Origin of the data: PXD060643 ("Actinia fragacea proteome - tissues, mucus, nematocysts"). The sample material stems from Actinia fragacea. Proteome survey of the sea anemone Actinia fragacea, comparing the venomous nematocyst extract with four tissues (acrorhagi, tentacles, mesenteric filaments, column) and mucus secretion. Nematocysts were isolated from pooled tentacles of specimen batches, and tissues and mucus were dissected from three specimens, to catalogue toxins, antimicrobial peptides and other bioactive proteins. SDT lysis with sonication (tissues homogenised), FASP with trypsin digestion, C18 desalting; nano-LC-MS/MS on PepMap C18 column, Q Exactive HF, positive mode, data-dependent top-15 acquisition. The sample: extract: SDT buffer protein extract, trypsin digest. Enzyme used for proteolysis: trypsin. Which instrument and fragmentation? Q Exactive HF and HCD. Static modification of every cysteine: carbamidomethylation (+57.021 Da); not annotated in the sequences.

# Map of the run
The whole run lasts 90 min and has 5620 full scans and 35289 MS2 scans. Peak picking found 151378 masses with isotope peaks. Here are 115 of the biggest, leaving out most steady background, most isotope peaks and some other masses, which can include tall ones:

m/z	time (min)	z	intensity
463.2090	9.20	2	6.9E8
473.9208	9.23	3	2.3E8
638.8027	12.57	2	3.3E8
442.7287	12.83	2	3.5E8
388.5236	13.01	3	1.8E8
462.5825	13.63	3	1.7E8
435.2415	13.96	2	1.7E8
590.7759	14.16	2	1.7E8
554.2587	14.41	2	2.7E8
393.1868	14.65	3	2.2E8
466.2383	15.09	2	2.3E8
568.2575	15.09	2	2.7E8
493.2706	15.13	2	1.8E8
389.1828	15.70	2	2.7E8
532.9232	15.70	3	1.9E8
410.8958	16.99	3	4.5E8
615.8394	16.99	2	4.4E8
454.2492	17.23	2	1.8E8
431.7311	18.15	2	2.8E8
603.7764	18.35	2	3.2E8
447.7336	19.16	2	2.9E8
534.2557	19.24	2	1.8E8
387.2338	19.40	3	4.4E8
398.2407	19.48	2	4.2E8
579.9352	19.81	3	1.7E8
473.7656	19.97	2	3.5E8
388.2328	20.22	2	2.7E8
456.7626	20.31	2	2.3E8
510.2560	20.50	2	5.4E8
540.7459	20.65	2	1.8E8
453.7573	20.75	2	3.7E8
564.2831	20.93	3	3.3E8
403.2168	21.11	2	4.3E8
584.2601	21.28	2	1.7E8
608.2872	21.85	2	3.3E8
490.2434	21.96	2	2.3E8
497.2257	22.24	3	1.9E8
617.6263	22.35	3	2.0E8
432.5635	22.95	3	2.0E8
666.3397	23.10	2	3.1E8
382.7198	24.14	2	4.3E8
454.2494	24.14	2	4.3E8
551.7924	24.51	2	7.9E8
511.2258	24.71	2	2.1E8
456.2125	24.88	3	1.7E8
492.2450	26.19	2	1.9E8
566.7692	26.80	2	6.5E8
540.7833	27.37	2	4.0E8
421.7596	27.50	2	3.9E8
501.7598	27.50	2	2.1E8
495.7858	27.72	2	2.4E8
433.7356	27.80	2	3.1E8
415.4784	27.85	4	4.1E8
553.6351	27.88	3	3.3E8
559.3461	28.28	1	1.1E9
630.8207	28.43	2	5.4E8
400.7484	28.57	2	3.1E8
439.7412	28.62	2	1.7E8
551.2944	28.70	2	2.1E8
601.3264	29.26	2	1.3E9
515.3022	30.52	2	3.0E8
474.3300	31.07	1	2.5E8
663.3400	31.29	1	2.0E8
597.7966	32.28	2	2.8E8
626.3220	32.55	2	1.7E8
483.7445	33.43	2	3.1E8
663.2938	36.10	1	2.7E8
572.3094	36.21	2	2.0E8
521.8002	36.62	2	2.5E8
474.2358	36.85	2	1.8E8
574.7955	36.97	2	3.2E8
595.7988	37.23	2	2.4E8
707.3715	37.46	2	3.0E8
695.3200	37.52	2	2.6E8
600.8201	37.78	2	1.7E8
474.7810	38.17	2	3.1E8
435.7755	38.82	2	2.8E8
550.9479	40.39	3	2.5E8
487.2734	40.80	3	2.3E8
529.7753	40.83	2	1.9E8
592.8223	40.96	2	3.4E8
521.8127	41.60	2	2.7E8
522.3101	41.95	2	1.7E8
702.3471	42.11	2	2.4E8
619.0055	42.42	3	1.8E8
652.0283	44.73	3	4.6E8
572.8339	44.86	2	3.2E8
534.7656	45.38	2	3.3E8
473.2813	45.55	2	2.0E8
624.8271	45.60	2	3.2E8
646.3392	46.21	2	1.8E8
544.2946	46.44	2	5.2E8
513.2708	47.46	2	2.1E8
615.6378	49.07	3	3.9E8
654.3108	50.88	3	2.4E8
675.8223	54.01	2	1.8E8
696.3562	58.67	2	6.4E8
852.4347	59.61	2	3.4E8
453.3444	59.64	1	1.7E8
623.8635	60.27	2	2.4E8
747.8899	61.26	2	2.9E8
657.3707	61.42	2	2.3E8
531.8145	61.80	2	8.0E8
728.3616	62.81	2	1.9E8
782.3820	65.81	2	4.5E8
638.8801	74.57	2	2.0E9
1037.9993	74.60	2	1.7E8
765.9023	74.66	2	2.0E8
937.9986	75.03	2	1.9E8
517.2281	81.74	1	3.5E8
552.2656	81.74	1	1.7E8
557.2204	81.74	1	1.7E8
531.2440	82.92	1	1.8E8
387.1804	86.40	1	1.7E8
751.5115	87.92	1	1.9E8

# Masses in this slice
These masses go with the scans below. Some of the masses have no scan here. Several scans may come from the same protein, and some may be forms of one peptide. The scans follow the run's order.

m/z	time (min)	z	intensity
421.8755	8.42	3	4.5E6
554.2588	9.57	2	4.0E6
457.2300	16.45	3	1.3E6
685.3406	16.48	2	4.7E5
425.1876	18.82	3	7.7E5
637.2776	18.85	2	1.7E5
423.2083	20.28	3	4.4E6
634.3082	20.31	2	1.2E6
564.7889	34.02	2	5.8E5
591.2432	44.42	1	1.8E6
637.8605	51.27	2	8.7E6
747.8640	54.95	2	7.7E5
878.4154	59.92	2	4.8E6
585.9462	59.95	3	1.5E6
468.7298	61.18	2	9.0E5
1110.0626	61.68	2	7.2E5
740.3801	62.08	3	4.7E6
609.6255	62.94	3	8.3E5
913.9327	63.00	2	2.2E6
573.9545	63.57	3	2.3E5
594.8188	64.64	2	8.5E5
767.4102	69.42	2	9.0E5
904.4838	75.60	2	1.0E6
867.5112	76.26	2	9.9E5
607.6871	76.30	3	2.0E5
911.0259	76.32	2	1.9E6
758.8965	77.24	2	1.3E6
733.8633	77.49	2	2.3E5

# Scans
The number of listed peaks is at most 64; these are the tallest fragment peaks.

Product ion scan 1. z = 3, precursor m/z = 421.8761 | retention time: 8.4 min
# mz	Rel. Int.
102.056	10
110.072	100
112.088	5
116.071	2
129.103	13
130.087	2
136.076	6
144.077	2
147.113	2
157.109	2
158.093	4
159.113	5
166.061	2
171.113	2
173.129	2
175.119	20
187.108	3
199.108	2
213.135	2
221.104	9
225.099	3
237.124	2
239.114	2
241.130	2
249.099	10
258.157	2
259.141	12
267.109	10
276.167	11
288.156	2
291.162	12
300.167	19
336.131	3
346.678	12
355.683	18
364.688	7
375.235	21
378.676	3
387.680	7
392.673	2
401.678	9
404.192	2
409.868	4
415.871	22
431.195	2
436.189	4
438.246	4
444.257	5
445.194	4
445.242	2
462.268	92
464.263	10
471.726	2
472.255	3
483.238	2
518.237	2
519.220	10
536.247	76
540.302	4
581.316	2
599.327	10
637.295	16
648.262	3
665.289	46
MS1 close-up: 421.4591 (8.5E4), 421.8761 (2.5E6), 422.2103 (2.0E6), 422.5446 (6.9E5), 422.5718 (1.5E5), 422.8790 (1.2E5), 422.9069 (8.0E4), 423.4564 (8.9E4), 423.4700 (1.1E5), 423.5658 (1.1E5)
Identified fragments:
175.119: y1 +R
276.167: y2 +T
375.235: y3 +V
462.268: y4 +S
599.327: y5 +H
300.167: y5^2+
364.688: y6^2+ +E
258.157: b2 +RT
536.247: b4 +YD
665.289: b5 +E
401.678: b6^2+ +H
445.194: b7^2+ +S
157.109: y1-H2O
158.093: y1-NH3
259.141: y2-NH3
444.257: y4-H2O
445.242: y4-NH3
581.316: y5-H2O
291.162: y5-H2O^2+
355.683: y6-H2O^2+
241.130: b2-NH3
404.192: b3-NH3
518.237: b4-H2O
519.220: b4-NH3
648.262: b5-NH3
392.673: b6-H2O^2+
436.189: b7-H2O^2+
637.295: a5
415.871: p-H2O^3+
159.113: int(SV-CO)
187.108: int(SV)
225.099: int(HS)
239.114: int(EH-CO)
249.099: int(EH-H2O)
267.109: int(EH)
288.156: int(SVT)
102.056: immonium E
110.072: immonium H
112.088: immonium R-NH3
136.076: immonium Y
Rank 1: RTYDEHSVTR (99%)
From: Uncharacterized protein LOC116306312 (LOC116306312, A0A6P8J3P4, Actinia tenebrosa)

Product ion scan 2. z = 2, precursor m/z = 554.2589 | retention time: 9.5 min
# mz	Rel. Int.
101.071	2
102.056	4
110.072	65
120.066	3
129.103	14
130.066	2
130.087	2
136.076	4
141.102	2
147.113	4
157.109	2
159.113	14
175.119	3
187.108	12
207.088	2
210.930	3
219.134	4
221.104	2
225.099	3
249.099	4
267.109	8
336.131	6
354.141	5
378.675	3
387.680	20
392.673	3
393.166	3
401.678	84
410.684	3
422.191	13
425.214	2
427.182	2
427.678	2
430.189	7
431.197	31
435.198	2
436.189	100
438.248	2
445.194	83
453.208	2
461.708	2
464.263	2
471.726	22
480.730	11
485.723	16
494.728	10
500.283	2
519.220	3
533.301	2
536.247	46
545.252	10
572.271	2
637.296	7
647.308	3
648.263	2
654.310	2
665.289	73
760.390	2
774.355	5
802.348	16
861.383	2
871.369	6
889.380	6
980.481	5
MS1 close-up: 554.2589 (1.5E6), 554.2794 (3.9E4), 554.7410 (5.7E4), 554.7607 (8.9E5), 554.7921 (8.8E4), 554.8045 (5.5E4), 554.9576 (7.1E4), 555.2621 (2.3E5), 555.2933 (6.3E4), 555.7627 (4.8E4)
Relative to scan 1, this peptide measures about 156.10 Da lighter. Recurring here: scan 1's b4, b5, b6^2+ and b7^2+. Shifted by that mass: that scan's y2 to 120.066 (y1 here), y3 to 219.134 (y2 here).
Identified fragments:
120.066: y1 +T
219.134: y2 +V
572.271: y5 +EHS
536.247: b4
665.289: b5 +E
802.348: b6 +H
401.678: b6^2+
889.380: b7 +S
445.194: b7^2+
494.728: b8^2+ +V
102.056: y1-H2O
425.214: y4-H2O
519.220: b4-NH3
648.263: b5-NH3
392.673: b6-H2O^2+
393.166: b6-NH3^2+
871.369: b7-H2O
436.189: b7-H2O^2+
485.723: b8-H2O^2+
637.296: a5
774.355: a6
861.383: a7
545.252: p-H2O^2+
159.113: int(SV-CO)
187.108: int(SV)
207.088: int(HS-H2O)
225.099: int(HS)
249.099: int(EH-H2O)
267.109: int(EH)
336.131: int(EHS-H2O)
354.141: int(EHS)
453.208: int(EHSV)
110.072: immonium H
136.076: immonium Y
Rank 1: RTYDEHSVT (98%)
From: Uncharacterized protein LOC116306312 (LOC116306312, A0A6P8J3P4, Actinia tenebrosa)

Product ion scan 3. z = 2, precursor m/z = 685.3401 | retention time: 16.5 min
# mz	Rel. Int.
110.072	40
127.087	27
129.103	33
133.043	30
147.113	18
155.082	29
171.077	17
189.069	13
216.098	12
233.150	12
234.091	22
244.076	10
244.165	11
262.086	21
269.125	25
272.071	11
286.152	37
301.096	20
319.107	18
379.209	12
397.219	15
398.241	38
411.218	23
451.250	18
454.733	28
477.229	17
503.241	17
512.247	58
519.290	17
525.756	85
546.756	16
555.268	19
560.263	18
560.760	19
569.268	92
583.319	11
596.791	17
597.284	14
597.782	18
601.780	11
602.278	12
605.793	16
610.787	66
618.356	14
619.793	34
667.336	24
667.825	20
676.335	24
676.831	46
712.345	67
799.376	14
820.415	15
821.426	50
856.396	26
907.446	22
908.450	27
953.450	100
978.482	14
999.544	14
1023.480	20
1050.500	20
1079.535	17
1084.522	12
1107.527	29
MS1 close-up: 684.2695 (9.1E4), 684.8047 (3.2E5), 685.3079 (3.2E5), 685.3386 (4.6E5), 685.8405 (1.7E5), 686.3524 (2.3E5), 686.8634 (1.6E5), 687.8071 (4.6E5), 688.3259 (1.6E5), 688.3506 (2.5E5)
Identified fragments:
233.150: y2 +TL
1084.522: y10
286.152: b2 +ER
583.319: b5 +PLS
821.426: b7 +TH
411.218: b7^2+
908.450: b8 +S
454.733: b8^2+
1023.480: b9 +D
512.247: b9^2+
569.268: b10^2+ +N
619.793: b11^2+ +T
269.125: b2-NH3
667.336: b6-NH3
503.241: b9-H2O^2+
560.263: b10-H2O^2+
560.760: b10-NH3^2+
610.787: b11-H2O^2+
676.335: p-H2O^2+
676.831: p-NH3^2+
216.098: int(NT)
110.072: immonium H
Rank 1: ERPLSTHSDNTL (99%)
From: F-actin-uncapping protein LRRC16A-like isoform X1 (LOC116297813, A0A6P8I388, Actinia tenebrosa)

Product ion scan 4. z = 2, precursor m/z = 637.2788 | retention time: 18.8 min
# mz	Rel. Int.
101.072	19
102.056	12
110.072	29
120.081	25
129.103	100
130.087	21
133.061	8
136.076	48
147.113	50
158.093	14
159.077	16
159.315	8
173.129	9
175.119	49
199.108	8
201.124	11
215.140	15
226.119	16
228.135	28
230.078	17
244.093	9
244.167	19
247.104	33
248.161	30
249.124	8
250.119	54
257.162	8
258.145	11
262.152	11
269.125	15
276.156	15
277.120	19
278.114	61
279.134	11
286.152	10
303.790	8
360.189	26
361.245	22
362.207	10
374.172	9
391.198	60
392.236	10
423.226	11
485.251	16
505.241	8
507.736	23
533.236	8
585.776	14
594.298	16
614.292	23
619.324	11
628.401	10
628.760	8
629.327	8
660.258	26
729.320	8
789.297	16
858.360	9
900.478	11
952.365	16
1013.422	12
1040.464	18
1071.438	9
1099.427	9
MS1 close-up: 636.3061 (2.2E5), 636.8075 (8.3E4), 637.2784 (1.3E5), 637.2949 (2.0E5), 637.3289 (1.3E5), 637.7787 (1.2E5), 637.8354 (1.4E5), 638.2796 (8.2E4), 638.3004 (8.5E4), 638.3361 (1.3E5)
Identified fragments:
175.119: y1 +R
485.251: y3 +YF
614.292: y4 +E
729.320: y5 +D
858.360: y6 +E
507.736: y7^2+ +R
660.258: b6
789.297: b7 +E
952.365: b8 +Y
1099.427: b9 +F
158.093: y1-NH3
1071.438: a9
628.760: p-NH3^2+
102.056: immonium E
120.081: immonium F
136.076: immonium Y
Rank 1: SGDREDEYFR (99%)
From: Uncharacterized protein LOC116290544 (LOC116290544, A0A6P8HLH3, Actinia tenebrosa)

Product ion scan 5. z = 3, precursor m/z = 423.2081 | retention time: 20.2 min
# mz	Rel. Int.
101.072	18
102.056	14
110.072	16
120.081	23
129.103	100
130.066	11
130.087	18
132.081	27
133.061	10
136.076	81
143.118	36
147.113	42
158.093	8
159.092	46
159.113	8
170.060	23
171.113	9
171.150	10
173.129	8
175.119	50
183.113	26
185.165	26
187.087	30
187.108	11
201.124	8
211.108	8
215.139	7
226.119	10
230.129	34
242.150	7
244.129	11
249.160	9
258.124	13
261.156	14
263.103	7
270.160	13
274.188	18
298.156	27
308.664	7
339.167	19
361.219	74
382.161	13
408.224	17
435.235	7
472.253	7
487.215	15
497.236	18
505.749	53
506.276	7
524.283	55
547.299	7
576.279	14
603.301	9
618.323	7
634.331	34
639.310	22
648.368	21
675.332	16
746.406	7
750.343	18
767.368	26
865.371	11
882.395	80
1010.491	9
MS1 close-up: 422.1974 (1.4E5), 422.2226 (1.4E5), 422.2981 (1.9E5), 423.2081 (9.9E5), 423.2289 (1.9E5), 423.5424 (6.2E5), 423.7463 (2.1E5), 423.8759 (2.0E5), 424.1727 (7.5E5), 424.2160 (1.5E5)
Identified fragments:
175.119: y1 +R
274.188: y2 +V
361.219: y3 +S
524.283: y4 +Y
639.310: y5 +D
767.368: y6 +Q
882.395: y7 +D
1010.491: y8 +K
505.749: y8^2+
258.124: b2 +AW
158.093: y1-NH3
506.276: y4-H2O
750.343: y6-NH3
865.371: y7-NH3
497.236: y8-NH3^2+
230.129: a2
159.113: int(SV-CO)
187.108: int(SV)
244.129: int(KD)
487.215: int(KDQD)
101.072: immonium Q
136.076: immonium Y
159.092: immonium W
Rank 1: AWKDQDYSVR (99%)
From: Uncharacterized protein LOC116306312 (LOC116306312, A0A6P8J3P4, Actinia tenebrosa)

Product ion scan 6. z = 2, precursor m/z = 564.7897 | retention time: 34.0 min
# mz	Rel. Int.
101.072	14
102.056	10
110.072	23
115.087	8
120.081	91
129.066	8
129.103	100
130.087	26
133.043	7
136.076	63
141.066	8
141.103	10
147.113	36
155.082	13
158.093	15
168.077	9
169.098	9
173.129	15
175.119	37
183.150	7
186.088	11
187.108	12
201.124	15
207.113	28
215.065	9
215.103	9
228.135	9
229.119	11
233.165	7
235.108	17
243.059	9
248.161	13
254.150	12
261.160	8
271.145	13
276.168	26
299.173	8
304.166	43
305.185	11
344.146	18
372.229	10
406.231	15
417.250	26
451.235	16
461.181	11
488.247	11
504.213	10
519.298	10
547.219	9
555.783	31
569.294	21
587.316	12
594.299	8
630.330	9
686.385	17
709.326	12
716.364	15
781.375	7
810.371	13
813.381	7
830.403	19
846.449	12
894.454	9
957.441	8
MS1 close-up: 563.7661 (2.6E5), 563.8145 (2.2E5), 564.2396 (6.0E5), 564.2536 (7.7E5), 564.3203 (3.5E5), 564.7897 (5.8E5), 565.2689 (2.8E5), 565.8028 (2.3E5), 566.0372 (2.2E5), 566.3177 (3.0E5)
Identified fragments:
147.113: y1 +K
248.161: y2 +T
305.185: y3 +G
406.231: y4 +T
569.294: y5 +Y
716.364: y6 +F
830.403: y7 +N
186.088: b2 +QG
299.173: b3 +I
129.103: y1-H2O
130.087: y1-NH3
813.381: y7-NH3
168.077: b2-H2O
101.072: a1
158.093: a2
555.783: p-H2O^2+
120.081: immonium F
136.076: immonium Y
Rank 1: QGINFYTGTK (99%)
From: methylmalonate-semialdehyde dehydrogenase (CoA acylating) (LOC116297478, A0A6P8IA40, Actinia tenebrosa)

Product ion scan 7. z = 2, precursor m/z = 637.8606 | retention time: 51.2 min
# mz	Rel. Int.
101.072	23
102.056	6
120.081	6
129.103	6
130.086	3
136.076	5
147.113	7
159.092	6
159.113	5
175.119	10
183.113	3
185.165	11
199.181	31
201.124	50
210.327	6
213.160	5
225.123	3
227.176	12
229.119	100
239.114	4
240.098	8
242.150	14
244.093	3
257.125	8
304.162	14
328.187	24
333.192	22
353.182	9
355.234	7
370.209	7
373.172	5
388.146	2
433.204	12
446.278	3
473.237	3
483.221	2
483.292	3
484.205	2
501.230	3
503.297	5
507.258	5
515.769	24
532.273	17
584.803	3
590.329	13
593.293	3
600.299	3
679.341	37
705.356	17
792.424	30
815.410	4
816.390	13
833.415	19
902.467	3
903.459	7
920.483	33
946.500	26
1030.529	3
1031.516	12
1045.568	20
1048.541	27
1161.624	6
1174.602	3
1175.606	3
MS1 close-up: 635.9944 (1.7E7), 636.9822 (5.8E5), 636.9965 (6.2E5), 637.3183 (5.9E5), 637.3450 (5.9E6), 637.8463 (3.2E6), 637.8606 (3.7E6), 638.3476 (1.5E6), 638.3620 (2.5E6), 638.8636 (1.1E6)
Identified fragments:
175.119: y1 +R
304.162: y2 +E
433.204: y3 +E
532.273: y4 +V
679.341: y5 +F
792.424: y6 +L
920.483: y7 +Q
1048.541: y8 +Q
1161.624: y9 +L
227.176: b2 +IL
355.234: b3 +Q
483.292: b4 +Q
902.467: y7-H2O
903.459: y7-NH3
1030.529: y8-H2O
1031.516: y8-NH3
515.769: y8-H2O^2+
199.181: a2
370.209: int(LQQ)
101.072: immonium Q
102.056: immonium E
120.081: immonium F
Rank 1: ILQQLFVEER (99%)
From: Uncharacterized protein LOC116306312 (LOC116306312, A0A6P8J3P4, Actinia tenebrosa)

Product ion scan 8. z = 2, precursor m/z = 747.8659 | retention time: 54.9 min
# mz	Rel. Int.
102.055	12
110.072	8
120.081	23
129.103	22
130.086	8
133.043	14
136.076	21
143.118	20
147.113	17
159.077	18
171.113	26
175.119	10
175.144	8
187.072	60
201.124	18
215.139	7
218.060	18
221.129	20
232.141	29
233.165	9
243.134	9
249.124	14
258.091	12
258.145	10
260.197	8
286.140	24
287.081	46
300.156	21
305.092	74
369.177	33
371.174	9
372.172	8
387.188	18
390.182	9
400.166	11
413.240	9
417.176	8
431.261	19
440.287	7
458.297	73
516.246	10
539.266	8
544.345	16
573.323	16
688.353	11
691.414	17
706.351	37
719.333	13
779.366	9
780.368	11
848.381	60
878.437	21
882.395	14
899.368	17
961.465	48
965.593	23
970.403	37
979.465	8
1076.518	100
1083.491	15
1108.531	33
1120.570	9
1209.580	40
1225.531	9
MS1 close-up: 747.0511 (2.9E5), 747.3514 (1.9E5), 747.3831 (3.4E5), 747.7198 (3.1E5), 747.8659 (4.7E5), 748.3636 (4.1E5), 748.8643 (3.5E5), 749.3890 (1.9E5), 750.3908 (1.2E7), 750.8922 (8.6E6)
Identified fragments:
147.113: y1 +K
260.197: y2 +I
458.297: y4 +PT
573.323: y5 +D
688.353: y6 +D
848.381: y7 +C
961.465: y8 +I
1108.531: y9 +F
1209.580: y10 +T
187.072: b2 +DA
286.140: b3 +V
387.188: b4 +T
129.103: y1-H2O
130.086: y1-NH3
440.287: y4-H2O
369.177: b4-H2O
516.246: b5-H2O
159.077: a2
258.145: a3
120.081: immonium F
133.043: immonium C(cam)
Rank 1: DAVTFICDDPTIK (99%)
From: methylmalonate-semialdehyde dehydrogenase (CoA acylating) (LOC116297478, A0A6P8IA40, Actinia tenebrosa)

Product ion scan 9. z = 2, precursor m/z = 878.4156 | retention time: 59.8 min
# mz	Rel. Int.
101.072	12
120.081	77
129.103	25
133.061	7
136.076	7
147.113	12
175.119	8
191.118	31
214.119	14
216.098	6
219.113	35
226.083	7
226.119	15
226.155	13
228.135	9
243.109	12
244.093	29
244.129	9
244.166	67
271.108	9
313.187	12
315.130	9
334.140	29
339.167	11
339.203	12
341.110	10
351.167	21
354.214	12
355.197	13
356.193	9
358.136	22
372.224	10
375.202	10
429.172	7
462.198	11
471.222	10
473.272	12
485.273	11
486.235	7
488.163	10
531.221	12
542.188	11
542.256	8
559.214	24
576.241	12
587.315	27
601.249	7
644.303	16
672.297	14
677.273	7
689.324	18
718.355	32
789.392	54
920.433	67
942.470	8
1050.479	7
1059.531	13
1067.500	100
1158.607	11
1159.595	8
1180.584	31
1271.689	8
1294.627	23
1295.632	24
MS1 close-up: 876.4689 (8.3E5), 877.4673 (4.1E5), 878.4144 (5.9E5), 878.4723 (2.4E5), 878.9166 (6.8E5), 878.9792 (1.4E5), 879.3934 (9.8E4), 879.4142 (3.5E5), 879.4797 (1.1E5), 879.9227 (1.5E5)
Identified fragments:
147.113: y1 +K
244.166: y2 +P
372.224: y3 +Q
473.272: y4 +T
587.315: y5 +N
718.355: y6 +M
789.392: y7 +A
920.433: y8 +M
1067.500: y9 +F
1180.584: y10 +L
1294.627: y11 +N
219.113: b2 +FA
334.140: b3 +D
462.198: b4 +Q
576.241: b5 +N
689.324: b6 +L
129.103: y1-H2O
226.155: y2-H2O
354.214: y3-H2O
355.197: y3-NH3
1050.479: y9-NH3
559.214: b5-NH3
672.297: b6-NH3
191.118: a2
216.098: int(NT)
226.119: int(QP)
228.135: int(NL)
243.109: int(QN)
244.093: int(DQ)
315.130: int(ADQ)
356.193: int(QNL)
358.136: int(DQN)
375.202: int(NLF)
429.172: int(ADQN)
471.222: int(DQNL)
101.072: immonium Q
120.081: immonium F
1295.632: y11 iso1
Rank 1: FADQNLFMAMNTQPK (99%)
From: Uncharacterized protein LOC116306312 (LOC116306312, A0A6P8J3P4, Actinia tenebrosa)

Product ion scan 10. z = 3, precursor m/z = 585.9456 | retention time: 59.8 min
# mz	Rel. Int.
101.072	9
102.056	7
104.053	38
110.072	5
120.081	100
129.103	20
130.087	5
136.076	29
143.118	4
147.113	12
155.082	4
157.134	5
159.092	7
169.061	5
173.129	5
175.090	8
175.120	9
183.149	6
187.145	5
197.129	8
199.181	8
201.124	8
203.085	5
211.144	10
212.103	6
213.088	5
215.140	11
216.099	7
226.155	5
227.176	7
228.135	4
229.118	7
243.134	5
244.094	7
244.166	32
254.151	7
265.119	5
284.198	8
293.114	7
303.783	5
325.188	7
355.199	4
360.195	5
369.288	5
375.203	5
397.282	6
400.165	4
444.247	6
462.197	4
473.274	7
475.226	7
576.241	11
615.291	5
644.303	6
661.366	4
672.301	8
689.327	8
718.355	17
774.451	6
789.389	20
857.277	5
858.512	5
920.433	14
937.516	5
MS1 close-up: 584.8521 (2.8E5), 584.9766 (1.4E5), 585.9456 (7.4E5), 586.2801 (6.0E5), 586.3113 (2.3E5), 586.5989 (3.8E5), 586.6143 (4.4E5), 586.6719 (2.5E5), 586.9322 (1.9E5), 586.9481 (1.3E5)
Same neutral mass as scan 9, in a different charge state and at about the same time. The peaks in common include that scan's b5, b6, y1, y2, y4, y6, y7 and y8.
Identified fragments:
147.113: y1 +K
244.166: y2 +P
473.274: y4 +TQ
718.355: y6 +MN
789.389: y7 +A
920.433: y8 +M
462.197: b4
576.241: b5 +N
689.327: b6 +L
129.103: y1-H2O
130.087: y1-NH3
226.155: y2-H2O
355.199: y3-NH3
228.135: y4-H2O^2+
672.301: b6-NH3
175.090: int(MA-CO)
203.085: int(MA)
216.099: int(NT)
244.094: int(DQ)
375.203: int(NLF)
101.072: immonium Q
104.053: immonium M
120.081: immonium F
Rank 1: FADQNLFMAMNTQPK (99%)
From: Uncharacterized protein LOC116306312 (LOC116306312, A0A6P8J3P4, Actinia tenebrosa)

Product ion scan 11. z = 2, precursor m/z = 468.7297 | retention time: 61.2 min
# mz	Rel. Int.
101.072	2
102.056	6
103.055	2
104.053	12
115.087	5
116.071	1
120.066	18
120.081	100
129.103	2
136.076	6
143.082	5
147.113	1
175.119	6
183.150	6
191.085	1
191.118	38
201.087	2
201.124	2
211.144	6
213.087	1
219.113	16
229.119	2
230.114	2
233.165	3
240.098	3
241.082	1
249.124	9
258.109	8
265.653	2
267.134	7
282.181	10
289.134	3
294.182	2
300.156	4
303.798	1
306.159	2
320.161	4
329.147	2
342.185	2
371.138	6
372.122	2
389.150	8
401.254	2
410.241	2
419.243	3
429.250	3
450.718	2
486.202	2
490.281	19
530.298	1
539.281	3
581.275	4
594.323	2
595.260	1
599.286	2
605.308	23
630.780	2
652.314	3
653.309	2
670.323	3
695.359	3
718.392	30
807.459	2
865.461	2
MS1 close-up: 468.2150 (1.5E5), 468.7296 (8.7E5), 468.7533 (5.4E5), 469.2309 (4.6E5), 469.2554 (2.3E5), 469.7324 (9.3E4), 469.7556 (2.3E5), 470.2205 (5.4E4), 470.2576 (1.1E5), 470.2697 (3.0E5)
Identified fragments: no assignments
Rank 1: unidentified

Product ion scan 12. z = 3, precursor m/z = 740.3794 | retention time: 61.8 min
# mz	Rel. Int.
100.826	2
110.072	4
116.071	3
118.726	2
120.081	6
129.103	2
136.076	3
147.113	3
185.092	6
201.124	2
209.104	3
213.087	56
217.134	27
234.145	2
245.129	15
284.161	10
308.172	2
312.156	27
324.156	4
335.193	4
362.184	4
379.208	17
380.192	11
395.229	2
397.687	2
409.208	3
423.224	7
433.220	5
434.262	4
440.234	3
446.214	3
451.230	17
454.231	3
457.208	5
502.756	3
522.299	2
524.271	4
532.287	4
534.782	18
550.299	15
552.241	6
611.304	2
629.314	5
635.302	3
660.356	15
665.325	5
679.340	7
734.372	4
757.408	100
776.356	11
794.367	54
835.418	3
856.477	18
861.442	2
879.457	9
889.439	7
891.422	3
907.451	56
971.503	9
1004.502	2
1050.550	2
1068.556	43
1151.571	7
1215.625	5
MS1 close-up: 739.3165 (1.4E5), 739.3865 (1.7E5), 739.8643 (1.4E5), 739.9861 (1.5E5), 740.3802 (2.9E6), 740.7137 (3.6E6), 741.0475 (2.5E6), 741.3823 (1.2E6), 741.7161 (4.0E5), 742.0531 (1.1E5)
Identified fragments:
147.113: y1 +K
234.145: y2 +S
335.193: y3 +T
434.262: y4 +V
660.356: y6 +PE
757.408: y7 +P
379.208: y7^2+
856.477: y8 +V
971.503: y9 +D
1068.556: y10 +P
534.782: y10^2+
1215.625: y11 +F
835.418: y15^2+
380.192: b3 +ELH
451.230: b4 +A
550.299: b5 +V
679.340: b6 +E
794.367: b7 +D
397.687: b7^2+
907.451: b8 +I
454.231: b8^2+
1004.502: b9 +P
502.756: b9^2+
1151.571: b10 +F
129.103: y1-H2O
1050.550: y10-H2O
362.184: b3-H2O
433.220: b4-H2O
532.287: b5-H2O
776.356: b7-H2O
889.439: b8-H2O
879.457: a8
734.372: p-H2O^3+
185.092: int(PD-CO)
201.124: int(VT)
209.104: int(HA)
213.087: int(PD)
217.134: int(PF-CO)
245.129: int(PF)
308.172: int(HAV)
312.156: int(PDV)
324.156: int(PPE)
409.208: int(PDVP)
423.224: int(VPPE)
457.208: int(PFPD)
524.271: int(PPEVT)
611.304: int(PPEVTS)
635.302: int(PDVPPE)
110.072: immonium H
120.081: immonium F
Rank 1: ELHAVEDIPFPDVPPEVTSK (99%)
From: Uncharacterized protein LOC116306312 (LOC116306312, A0A6P8J3P4, Actinia tenebrosa)

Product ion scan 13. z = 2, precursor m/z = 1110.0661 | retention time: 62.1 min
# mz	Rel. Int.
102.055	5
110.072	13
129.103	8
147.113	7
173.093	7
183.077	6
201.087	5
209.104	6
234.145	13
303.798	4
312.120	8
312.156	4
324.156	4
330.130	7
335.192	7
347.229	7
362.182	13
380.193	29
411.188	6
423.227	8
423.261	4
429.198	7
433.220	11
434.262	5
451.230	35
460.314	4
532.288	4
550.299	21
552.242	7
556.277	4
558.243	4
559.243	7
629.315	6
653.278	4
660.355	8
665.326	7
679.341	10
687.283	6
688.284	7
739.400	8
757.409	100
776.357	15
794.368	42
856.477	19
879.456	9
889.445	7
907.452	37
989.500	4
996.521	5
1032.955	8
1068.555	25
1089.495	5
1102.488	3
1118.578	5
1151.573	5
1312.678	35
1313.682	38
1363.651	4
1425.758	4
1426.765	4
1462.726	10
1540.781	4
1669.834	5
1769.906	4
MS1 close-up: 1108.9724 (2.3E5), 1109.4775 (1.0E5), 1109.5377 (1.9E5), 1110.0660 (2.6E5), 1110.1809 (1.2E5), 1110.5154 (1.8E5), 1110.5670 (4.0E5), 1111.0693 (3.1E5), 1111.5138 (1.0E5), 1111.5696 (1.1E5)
The same neutral mass as scan 12, at another charge and at about the same time. Shared peaks include scan 12's y1, y2, y3, y4, y6, y7, y8 and y10.
Identified fragments:
147.113: y1 +K
234.145: y2 +S
335.192: y3 +T
434.262: y4 +V
660.355: y6 +PE
757.409: y7 +P
856.477: y8 +V
1068.555: y10 +PD
1312.678: y12 +PF
1425.758: y13 +I
1540.781: y14 +D
1669.834: y15 +E
380.193: b3 +ELH
451.230: b4 +A
550.299: b5 +V
679.341: b6 +E
794.368: b7 +D
907.452: b8 +I
1151.573: b10 +PF
1363.651: b12 +PD
1462.726: b13 +V
129.103: y1-H2O
739.400: y7-H2O
362.182: b3-H2O
433.220: b4-H2O
532.288: b5-H2O
776.357: b7-H2O
889.445: b8-H2O
102.055: a1
879.456: a8
209.104: int(HA)
312.156: int(PDV)
324.156: int(PPE)
423.227: int(VPPE)
556.277: int(PFPDV)
110.072: immonium H
1313.682: y12 iso1
1426.765: y13 iso1
Rank 1: ELHAVEDIPFPDVPPEVTSK (99%)
From: Uncharacterized protein LOC116306312 (LOC116306312, A0A6P8J3P4, Actinia tenebrosa)

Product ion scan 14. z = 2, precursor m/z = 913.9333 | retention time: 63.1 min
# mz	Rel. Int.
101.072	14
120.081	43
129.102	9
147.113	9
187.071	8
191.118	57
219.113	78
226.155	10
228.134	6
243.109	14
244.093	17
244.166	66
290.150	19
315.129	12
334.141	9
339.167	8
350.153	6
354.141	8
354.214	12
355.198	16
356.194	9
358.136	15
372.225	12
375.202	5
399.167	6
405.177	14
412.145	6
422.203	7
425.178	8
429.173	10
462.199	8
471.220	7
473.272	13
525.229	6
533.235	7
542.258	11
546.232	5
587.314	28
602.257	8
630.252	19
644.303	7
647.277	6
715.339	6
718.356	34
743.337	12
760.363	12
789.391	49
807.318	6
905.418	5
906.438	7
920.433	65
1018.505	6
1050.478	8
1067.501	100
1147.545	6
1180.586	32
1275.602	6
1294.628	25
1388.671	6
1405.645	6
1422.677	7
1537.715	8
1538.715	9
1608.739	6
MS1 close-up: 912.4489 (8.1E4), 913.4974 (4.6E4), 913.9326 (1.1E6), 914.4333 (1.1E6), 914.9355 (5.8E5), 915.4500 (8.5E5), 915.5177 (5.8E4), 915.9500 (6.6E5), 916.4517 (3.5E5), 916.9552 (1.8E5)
Relative to scan 9, the neutral mass is about 71.04 Da heavier. The peaks in common include that scan's y4, y5, y6, y7, y8, y9, y10 and y11. Shifted by that mass: scan 9's b2 to 290.150 (b3 here), b3 to 405.177 (b4 here), b4 to 533.235 (b5 here), b5 to 647.277 (b6 here), b6 to 760.363 (b7 here).
Identified fragments:
147.113: y1 +K
244.166: y2 +P
372.225: y3 +Q
473.272: y4 +T
587.314: y5 +N
718.356: y6 +M
789.391: y7 +A
920.433: y8 +M
1067.501: y9 +F
1180.586: y10 +L
1294.628: y11 +N
1422.677: y12 +Q
1537.715: y13 +D
1608.739: y14 +A
219.113: b2 +AF
290.150: b3 +A
405.177: b4 +D
533.235: b5 +Q
647.277: b6 +N
760.363: b7 +L
129.102: y1-H2O
226.155: y2-H2O
354.214: y3-H2O
355.198: y3-NH3
1050.478: y9-NH3
630.252: b6-NH3
743.337: b7-NH3
191.118: a2
905.418: p-NH3^2+
187.071: int(AD)
228.134: int(NL)
243.109: int(QN)
244.093: int(DQ)
315.129: int(ADQ)
334.141: int(FAD)
350.153: int(FMA)
356.194: int(QNL)
358.136: int(DQN)
375.202: int(NLF)
429.173: int(ADQN)
462.199: int(FADQ)
471.220: int(DQNL)
101.072: immonium Q
120.081: immonium F
1538.715: y13 iso1
Rank 1: AFADQNLFMAMNTQPK (99%)
From: Uncharacterized protein LOC116306312 (LOC116306312, A0A6P8J3P4, Actinia tenebrosa)

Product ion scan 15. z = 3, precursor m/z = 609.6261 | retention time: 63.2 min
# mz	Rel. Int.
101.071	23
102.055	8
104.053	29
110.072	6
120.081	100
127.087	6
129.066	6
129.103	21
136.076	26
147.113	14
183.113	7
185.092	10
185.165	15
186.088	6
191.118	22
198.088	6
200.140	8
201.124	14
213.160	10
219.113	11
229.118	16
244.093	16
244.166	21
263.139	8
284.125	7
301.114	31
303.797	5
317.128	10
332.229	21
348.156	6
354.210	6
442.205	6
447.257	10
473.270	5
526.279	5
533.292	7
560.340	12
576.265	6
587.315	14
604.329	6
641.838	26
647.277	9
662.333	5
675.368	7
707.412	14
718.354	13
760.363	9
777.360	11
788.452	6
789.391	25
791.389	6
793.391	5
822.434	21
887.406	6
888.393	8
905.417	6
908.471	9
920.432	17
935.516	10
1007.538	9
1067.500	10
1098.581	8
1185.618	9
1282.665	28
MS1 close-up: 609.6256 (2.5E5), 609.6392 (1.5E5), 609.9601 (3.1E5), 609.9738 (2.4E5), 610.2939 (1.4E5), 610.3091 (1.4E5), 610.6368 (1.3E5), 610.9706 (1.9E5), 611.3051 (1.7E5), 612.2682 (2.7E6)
Same neutral mass as scan 14, in a different charge state and at about the same time. The peaks in common include scan 14's y1, y2, y4, y5, y6, y7, y8 and y9.
Identified fragments:
147.113: y1 +K
244.166: y2 +P
473.270: y4 +TQ
587.315: y5 +N
718.354: y6 +M
789.391: y7 +A
920.432: y8 +M
1067.500: y9 +F
219.113: b2 +AF
647.277: b6
760.363: b7 +L
129.103: y1-H2O
354.210: y3-H2O
191.118: a2
317.128: int(AMN)
101.071: immonium Q
104.053: immonium M
120.081: immonium F
Rank 1: AFADQNLFMAMNTQPK (99%)
From: Uncharacterized protein LOC116306312 (LOC116306312, A0A6P8J3P4, Actinia tenebrosa)

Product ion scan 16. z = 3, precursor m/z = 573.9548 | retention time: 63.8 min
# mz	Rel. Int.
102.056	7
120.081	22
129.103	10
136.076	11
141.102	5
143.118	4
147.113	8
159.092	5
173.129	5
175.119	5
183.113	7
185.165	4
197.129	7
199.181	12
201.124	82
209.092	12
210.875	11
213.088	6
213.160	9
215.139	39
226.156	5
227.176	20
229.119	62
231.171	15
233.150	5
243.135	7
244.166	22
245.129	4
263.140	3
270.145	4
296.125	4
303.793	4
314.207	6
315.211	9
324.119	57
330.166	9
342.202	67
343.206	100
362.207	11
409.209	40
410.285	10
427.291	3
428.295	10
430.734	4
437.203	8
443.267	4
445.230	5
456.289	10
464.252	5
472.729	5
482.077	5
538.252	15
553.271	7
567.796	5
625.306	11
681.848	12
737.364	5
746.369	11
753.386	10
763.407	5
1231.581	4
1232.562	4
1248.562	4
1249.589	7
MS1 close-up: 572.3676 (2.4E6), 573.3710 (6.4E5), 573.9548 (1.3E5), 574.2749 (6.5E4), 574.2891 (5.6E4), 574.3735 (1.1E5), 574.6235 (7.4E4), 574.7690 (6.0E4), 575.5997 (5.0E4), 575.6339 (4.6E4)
Identified fragments:
147.113: y1 +K
244.166: y2 +P
763.407: y6
567.796: y9^2+ +EEI
1249.589: y10 +D
625.306: y10^2+
681.848: y11^2+ +I
746.369: y12^2+ +E
229.119: b2 +DL
129.103: y1-H2O
226.156: y2-H2O
1231.581: y10-H2O
1232.562: y10-NH3
737.364: y12-H2O^2+
201.124: a2
330.166: a3
102.056: immonium E
120.081: immonium F
Rank 1: DLEIDEEISRFEPK (99%)
From: Uncharacterized protein LOC116290544 (LOC116290544, A0A6P8HLH3, Actinia tenebrosa)

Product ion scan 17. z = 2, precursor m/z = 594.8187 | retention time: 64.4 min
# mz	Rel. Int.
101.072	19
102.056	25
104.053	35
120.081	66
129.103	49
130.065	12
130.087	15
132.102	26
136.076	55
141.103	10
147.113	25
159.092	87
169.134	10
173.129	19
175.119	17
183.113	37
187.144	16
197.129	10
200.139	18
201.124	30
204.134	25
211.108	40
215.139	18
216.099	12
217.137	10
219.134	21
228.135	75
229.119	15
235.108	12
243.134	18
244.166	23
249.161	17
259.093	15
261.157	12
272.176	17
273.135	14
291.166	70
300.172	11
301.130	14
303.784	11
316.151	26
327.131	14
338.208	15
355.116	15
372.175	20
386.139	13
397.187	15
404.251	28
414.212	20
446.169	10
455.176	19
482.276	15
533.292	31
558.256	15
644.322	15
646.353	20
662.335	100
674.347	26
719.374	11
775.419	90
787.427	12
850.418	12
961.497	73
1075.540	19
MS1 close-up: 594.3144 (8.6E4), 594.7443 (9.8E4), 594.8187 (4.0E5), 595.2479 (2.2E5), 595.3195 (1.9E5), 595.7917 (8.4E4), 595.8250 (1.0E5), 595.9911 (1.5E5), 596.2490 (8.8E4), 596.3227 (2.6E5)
Identified fragments:
147.113: y1 +K
204.134: y2 +G
291.166: y3 +S
404.251: y4 +I
533.292: y5 +E
662.335: y6 +E
775.419: y7 +L
961.497: y8 +W
1075.540: y9 +N
228.135: b2 +LN
414.212: b3 +W
129.103: y1-H2O
130.087: y1-NH3
644.322: y6-H2O
211.108: b2-NH3
397.187: b3-NH3
200.139: a2
173.129: int(IS-CO)
183.113: int(IS-H2O)
201.124: int(IS)
215.139: int(LE-CO)
243.134: int(LE)
259.093: int(EE)
272.176: int(WL-CO)
273.135: int(NW-CO)
300.172: int(WL)
301.130: int(NW)
372.175: int(LEE)
558.256: int(WLEE)
102.056: immonium E
159.092: immonium W
Rank 1: LNWLEEISGK (99%)
From: Uncharacterized protein LOC116290544 (LOC116290544, A0A6P8HLH3, Actinia tenebrosa)

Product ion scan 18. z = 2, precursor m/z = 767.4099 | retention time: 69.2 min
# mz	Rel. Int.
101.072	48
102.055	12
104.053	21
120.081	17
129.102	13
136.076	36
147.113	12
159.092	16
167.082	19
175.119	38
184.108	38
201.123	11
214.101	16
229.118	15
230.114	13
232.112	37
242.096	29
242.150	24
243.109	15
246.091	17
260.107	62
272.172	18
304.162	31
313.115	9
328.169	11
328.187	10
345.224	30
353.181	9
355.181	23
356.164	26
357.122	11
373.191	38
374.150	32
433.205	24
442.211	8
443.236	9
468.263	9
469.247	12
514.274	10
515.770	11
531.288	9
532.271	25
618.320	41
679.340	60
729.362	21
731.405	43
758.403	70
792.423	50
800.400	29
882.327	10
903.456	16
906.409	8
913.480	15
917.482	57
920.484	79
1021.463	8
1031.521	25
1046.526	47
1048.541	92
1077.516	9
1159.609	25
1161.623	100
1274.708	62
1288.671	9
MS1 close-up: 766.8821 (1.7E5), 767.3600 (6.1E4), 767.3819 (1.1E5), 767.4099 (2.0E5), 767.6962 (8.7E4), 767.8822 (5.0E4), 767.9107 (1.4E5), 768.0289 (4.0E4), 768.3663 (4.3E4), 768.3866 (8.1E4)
Compared with scan 7, this peptide measures about 259.10 Da heavier. Recurring here: scan 7's y2, y3, y4, y5, y6, y7, y8 and y9.
Identified fragments:
175.119: y1 +R
304.162: y2 +E
433.205: y3 +E
532.271: y4 +V
679.340: y5 +F
792.423: y6 +L
920.484: y7 +Q
1048.541: y8 +Q
1161.623: y9 +L
1274.708: y10 +I
260.107: b2 +QM
373.191: b3 +I
903.456: y7-NH3
1031.521: y8-NH3
515.770: y8-H2O^2+
242.096: b2-H2O
355.181: b3-H2O
356.164: b3-NH3
468.263: b4-H2O
469.247: b4-NH3
101.072: a1
232.112: a2
758.403: p-H2O^2+
201.123: int(VE-CO)
229.118: int(VE)
242.150: int(LQ)
102.055: immonium E
104.053: immonium M
120.081: immonium F
Rank 1: QMILQQLFVEER (99%)
From: Uncharacterized protein LOC116306312 (LOC116306312, A0A6P8J3P4, Actinia tenebrosa)

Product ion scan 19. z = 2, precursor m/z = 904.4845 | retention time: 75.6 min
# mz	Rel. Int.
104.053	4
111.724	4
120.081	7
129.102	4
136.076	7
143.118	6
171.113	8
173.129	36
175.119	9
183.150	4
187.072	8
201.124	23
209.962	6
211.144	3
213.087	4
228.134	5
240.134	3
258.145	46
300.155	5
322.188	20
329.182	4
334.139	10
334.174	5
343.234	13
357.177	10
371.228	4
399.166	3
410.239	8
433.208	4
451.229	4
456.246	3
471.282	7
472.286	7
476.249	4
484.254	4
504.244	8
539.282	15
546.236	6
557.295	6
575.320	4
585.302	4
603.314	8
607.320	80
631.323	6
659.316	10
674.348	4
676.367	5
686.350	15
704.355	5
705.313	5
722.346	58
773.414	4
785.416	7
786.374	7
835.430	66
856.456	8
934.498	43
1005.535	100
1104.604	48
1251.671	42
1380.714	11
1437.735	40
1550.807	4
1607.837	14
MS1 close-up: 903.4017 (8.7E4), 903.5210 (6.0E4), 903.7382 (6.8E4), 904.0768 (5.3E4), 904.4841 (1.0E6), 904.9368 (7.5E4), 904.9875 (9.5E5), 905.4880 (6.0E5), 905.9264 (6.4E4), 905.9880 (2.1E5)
Identified fragments:
175.119: y1 +R
322.188: y2 +F
451.229: y3 +E
607.320: y5 +GV
722.346: y6 +N(+0.98)
835.430: y7 +L
934.498: y8 +V
1005.535: y9 +A
1104.604: y10 +V
1251.671: y11 +F
1380.714: y12 +E
1437.735: y13 +G
1550.807: y14 +L
1607.837: y15 +G
201.124: b2 +TV
258.145: b3 +G
371.228: b4 +L
557.295: b6 +GE
704.355: b7 +F
705.313: y6-NH3
240.134: b3-H2O
410.239: b5-H2O
539.282: b6-H2O
686.350: b7-H2O
785.416: b8-H2O
856.456: b9-H2O
173.129: a2
343.234: a4
676.367: a7
143.118: int(GL-CO)
171.113: int(GL)
187.072: int(GE)
228.134: int(GLG)
300.155: int(LGE)
334.139: int(GEF)
357.177: int(GLGE)
433.208: int(GEFV)
120.081: immonium F
Rank 1: TVGLGEFVAVLN(+0.98)GVEFR (99%)
From: Uncharacterized protein LOC116306312 (LOC116306312, A0A6P8J3P4, Actinia tenebrosa)

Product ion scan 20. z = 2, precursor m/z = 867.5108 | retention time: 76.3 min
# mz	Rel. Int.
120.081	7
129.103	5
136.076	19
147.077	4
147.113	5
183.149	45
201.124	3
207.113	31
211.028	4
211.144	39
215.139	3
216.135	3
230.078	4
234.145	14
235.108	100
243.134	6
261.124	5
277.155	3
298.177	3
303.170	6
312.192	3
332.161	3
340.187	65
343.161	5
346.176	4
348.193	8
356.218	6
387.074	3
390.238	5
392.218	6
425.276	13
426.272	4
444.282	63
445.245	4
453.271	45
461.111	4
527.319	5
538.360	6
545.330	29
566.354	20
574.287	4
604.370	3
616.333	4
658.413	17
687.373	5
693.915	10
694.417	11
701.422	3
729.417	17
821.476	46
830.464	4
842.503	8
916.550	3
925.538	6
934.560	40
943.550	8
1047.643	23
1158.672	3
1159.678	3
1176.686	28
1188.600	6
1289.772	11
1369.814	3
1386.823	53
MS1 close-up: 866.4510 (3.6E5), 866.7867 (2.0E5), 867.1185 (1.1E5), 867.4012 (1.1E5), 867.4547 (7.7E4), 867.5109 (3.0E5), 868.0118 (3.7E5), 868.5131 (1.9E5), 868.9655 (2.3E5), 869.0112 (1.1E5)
Identified fragments:
147.113: y1 +K
234.145: y2 +S
444.282: y4 +PL
545.330: y5 +T
658.413: y6 +L
821.476: y7 +Y
934.560: y8 +I
1047.643: y9 +I
1176.686: y10 +E
1289.772: y11 +L
1386.823: y12 +P
693.915: y12^2+
235.108: b2 +YA
348.193: b3 +I
445.245: b4 +P
687.373: b6 +LE
129.103: y1-H2O
216.135: y2-H2O
426.272: y4-H2O
527.319: y5-H2O
916.550: y8-H2O
1158.672: y10-H2O
207.113: a2
183.149: int(IP-CO)
201.124: int(LS)
211.144: int(IP)
215.139: int(LT)
243.134: int(LE)
277.155: int(IY)
298.177: int(PLS)
312.192: int(LTP)
340.187: int(PLE)
356.218: int(LEI)
390.238: int(IIY)
425.276: int(LTPL)
453.271: int(IPLE)
566.354: int(PLEII)
729.417: int(PLEIIY)
136.076: immonium Y
694.417: y12^2+ iso1
1159.678: y10-H2O iso1
Rank 1: YAIPLEIIYLTPLSK (99%)
From: Uncharacterized protein LOC116306312 (LOC116306312, A0A6P8J3P4, Actinia tenebrosa)

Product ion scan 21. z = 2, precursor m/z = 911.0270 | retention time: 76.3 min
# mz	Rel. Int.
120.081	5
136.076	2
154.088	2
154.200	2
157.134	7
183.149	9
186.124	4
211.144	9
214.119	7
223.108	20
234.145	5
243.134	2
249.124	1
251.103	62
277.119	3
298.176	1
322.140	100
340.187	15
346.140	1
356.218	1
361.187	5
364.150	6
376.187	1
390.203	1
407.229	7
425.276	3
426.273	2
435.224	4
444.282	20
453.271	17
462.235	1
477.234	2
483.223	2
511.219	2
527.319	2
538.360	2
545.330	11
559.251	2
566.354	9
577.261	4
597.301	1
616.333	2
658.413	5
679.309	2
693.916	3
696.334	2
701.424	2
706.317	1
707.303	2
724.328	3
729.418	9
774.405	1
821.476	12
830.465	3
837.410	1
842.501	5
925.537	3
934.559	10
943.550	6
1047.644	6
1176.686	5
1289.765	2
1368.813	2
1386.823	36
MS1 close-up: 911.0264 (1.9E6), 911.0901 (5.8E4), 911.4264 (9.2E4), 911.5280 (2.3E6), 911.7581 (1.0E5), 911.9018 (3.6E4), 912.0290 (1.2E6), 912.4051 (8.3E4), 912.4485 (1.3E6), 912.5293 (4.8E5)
Compared with scan 20, this peptide measures about 87.03 Da heavier. Shared peaks include scan 20's y6, y7, y8, y9, y10, y11, y12 and y12^2+. Shifted by that mass: scan 20's b2 to 322.140 (b3 here), b3 to 435.224 (b4 here), b6 to 774.405 (b7 here).
Identified fragments:
234.145: y2 +SK
444.282: y4 +PL
545.330: y5 +T
658.413: y6 +L
821.476: y7 +Y
934.559: y8 +I
1047.644: y9 +I
1176.686: y10 +E
1289.765: y11 +L
1386.823: y12 +P
693.916: y12^2+
251.103: b2 +SY
322.140: b3 +A
435.224: b4 +I
774.405: b7 +PLE
426.273: y4-H2O
527.319: y5-H2O
1368.813: y12-H2O
223.108: a2
407.229: a4
183.149: int(IP-CO)
211.144: int(IP)
243.134: int(LE)
298.176: int(PLS)
340.187: int(PLE)
356.218: int(LEI)
425.276: int(LTPL)
453.271: int(IPLE)
566.354: int(PLEII)
729.418: int(PLEIIY)
136.076: immonium Y
Rank 1: SYAIPLEIIYLTPLSK (99%)
From: Uncharacterized protein LOC116306312 (LOC116306312, A0A6P8J3P4, Actinia tenebrosa)

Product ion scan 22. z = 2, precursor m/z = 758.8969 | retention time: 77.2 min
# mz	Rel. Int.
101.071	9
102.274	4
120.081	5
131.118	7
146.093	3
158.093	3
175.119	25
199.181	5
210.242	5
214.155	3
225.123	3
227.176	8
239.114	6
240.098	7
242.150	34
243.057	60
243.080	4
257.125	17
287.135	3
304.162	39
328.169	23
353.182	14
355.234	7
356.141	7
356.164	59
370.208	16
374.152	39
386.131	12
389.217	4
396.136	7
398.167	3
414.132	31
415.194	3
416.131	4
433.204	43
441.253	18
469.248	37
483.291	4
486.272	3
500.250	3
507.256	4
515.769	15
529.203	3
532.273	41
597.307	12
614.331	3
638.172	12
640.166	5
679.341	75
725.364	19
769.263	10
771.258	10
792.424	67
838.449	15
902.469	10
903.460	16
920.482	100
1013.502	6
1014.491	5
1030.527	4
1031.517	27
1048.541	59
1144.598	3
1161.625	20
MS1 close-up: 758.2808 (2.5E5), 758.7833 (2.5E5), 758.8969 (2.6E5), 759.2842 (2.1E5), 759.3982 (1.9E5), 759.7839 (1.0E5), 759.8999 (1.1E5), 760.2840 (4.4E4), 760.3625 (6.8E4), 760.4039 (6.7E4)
Against scan 18, this peptide measures about 17.03 Da lighter. The peaks in common include that scan's y2, y3, y4, y5, y6, y7, y8 and y9. Shifted by that mass: that scan's b2 to 243.080, b3 to 356.164.
Identified fragments:
175.119: y1 +R
304.162: y2 +E
433.204: y3 +E
532.273: y4 +V
679.341: y5 +F
792.424: y6 +L
920.482: y7 +Q
1048.541: y8 +Q
1161.625: y9 +L
243.080: b2 +(-17.03)-QM
356.164: b3 +I
469.248: b4 +L
597.307: b5 +Q
725.364: b6 +Q
838.449: b7 +L
158.093: y1-NH3
287.135: y2-NH3
415.194: y3-H2O
902.469: y7-H2O
903.460: y7-NH3
1030.527: y8-H2O
1031.517: y8-NH3
515.769: y8-H2O^2+
1144.598: y9-NH3
328.169: a3
441.253: a4
199.181: int(IL-CO)
214.155: int(LQ-CO)
227.176: int(IL)
242.150: int(LQ)
257.125: int(QQ)
355.234: int(ILQ)
370.208: int(LQQ)
389.217: int(QLF)
483.291: int(ILQQ)
486.272: int(MILQ)
101.071: immonium Q
120.081: immonium F
Rank 1: (-17.03)-QMILQQLFVEER (99%)
From: Uncharacterized protein LOC116306312 (LOC116306312, A0A6P8J3P4, Actinia tenebrosa)

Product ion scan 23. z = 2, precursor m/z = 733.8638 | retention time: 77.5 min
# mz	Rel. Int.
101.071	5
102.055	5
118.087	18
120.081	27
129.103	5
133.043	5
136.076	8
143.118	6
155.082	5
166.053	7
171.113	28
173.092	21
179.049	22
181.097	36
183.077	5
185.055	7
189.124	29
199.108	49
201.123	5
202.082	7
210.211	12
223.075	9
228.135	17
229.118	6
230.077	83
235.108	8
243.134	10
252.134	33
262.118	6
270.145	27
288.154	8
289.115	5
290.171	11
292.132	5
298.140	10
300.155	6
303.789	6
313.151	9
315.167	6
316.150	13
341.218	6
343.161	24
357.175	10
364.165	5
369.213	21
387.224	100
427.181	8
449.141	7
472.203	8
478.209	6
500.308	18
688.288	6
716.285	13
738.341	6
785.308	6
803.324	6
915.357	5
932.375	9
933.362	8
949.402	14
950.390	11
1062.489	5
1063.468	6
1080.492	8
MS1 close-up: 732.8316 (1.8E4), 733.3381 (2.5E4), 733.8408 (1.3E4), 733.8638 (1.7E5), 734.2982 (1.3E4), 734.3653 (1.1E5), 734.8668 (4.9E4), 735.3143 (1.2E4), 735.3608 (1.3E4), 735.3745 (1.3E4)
Identified fragments:
118.087: y1 +V
189.124: y2 +A
290.171: y3 +T
387.224: y4 +P
500.308: y5 +L
230.077: b2 +DN
343.161: b3 +L
472.203: b4 +E
1080.492: b9
171.113: y2-H2O
369.213: y4-H2O
716.285: b6-NH3
803.324: b7-NH3
949.402: b8-H2O
950.390: b8-NH3
1062.489: b9-H2O
1063.468: b9-NH3
202.082: a2
315.167: a3
155.082: int(TA-H2O)
173.092: int(TA)
181.097: int(PT-H2O)
199.108: int(PT)
228.135: int(NL)
235.108: int(FS)
243.134: int(LE)
252.134: int(PTA-H2O)
262.118: int(NF)
270.145: int(PTA)
357.175: int(NLE)
102.055: immonium E
120.081: immonium F
Rank 1: DNLENFSFLPTAV (99%)
From: Uncharacterized protein LOC116306312 (LOC116306312, A0A6P8J3P4, Actinia tenebrosa)

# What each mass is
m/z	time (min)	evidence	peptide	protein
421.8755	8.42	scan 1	RTYDEHSVTR	Uncharacterized protein LOC116306312 (A0A6P8J3P4)
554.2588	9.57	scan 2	RTYDEHSVT	Uncharacterized protein LOC116306312 (A0A6P8J3P4)
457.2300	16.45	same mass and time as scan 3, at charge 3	ERPLSTHSDNTL	F-actin-uncapping protein LRRC16A-like isoform X1 (A0A6P8I388)
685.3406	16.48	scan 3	ERPLSTHSDNTL	F-actin-uncapping protein LRRC16A-like isoform X1 (A0A6P8I388)
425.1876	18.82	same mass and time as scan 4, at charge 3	SGDREDEYFR	Uncharacterized protein LOC116290544 (A0A6P8HLH3)
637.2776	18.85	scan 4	SGDREDEYFR	Uncharacterized protein LOC116290544 (A0A6P8HLH3)
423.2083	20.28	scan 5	AWKDQDYSVR	Uncharacterized protein LOC116306312 (A0A6P8J3P4)
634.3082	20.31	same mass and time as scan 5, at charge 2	AWKDQDYSVR	Uncharacterized protein LOC116306312 (A0A6P8J3P4)
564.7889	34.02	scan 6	QGINFYTGTK	methylmalonate-semialdehyde dehydrogenase (CoA acylating) (A0A6P8IA40)
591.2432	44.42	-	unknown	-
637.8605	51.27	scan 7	ILQQLFVEER	Uncharacterized protein LOC116306312 (A0A6P8J3P4)
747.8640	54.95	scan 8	DAVTFICDDPTIK	methylmalonate-semialdehyde dehydrogenase (CoA acylating) (A0A6P8IA40)
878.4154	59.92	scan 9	FADQNLFMAMNTQPK	Uncharacterized protein LOC116306312 (A0A6P8J3P4)
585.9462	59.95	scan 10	FADQNLFMAMNTQPK	Uncharacterized protein LOC116306312 (A0A6P8J3P4)
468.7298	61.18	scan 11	unknown	-
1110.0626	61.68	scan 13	ELHAVEDIPFPDVPPEVTSK	Uncharacterized protein LOC116306312 (A0A6P8J3P4)
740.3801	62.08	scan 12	ELHAVEDIPFPDVPPEVTSK	Uncharacterized protein LOC116306312 (A0A6P8J3P4)
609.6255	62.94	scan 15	AFADQNLFMAMNTQPK	Uncharacterized protein LOC116306312 (A0A6P8J3P4)
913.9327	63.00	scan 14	AFADQNLFMAMNTQPK	Uncharacterized protein LOC116306312 (A0A6P8J3P4)
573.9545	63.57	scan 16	DLEIDEEISRFEPK	Uncharacterized protein LOC116290544 (A0A6P8HLH3)
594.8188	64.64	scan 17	LNWLEEISGK	Uncharacterized protein LOC116290544 (A0A6P8HLH3)
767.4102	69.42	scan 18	QMILQQLFVEER	Uncharacterized protein LOC116306312 (A0A6P8J3P4)
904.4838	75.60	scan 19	TVGLGEFVAVLN(+0.98)GVEFR	Uncharacterized protein LOC116306312 (A0A6P8J3P4)
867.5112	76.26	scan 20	YAIPLEIIYLTPLSK	Uncharacterized protein LOC116306312 (A0A6P8J3P4)
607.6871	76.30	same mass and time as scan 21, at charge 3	SYAIPLEIIYLTPLSK	Uncharacterized protein LOC116306312 (A0A6P8J3P4)
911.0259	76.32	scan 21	SYAIPLEIIYLTPLSK	Uncharacterized protein LOC116306312 (A0A6P8J3P4)
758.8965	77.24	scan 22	(-17.03)-QMILQQLFVEER	Uncharacterized protein LOC116306312 (A0A6P8J3P4)
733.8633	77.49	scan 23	DNLENFSFLPTAV	Uncharacterized protein LOC116306312 (A0A6P8J3P4)

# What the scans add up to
- Scans 1, 2, 5, 7, 9, 10, 12, 13, 14, 15, 18, 19, 20, 21, 22 and 23: 12 peptides of Uncharacterized protein LOC116306312 (LOC116306312, A0A6P8J3P4, Actinia tenebrosa). These scans cover residues 60-71, 116-132, 149-168, 184-193, 251-263, 309-318, 407-422 and 448-463 of its 705 residues.
- Scans 4, 16 and 17: 3 peptides of Uncharacterized protein LOC116290544 (LOC116290544, A0A6P8HLH3, Actinia tenebrosa). These scans cover residues 395-404, 458-471 and 538-547 of its 608 residues.
- Scans 6 and 8: 2 peptides of methylmalonate-semialdehyde dehydrogenase (CoA acylating) (LOC116297478, A0A6P8IA40, Actinia tenebrosa). These scans cover residues 233-245 and 491-500 of its 524 residues.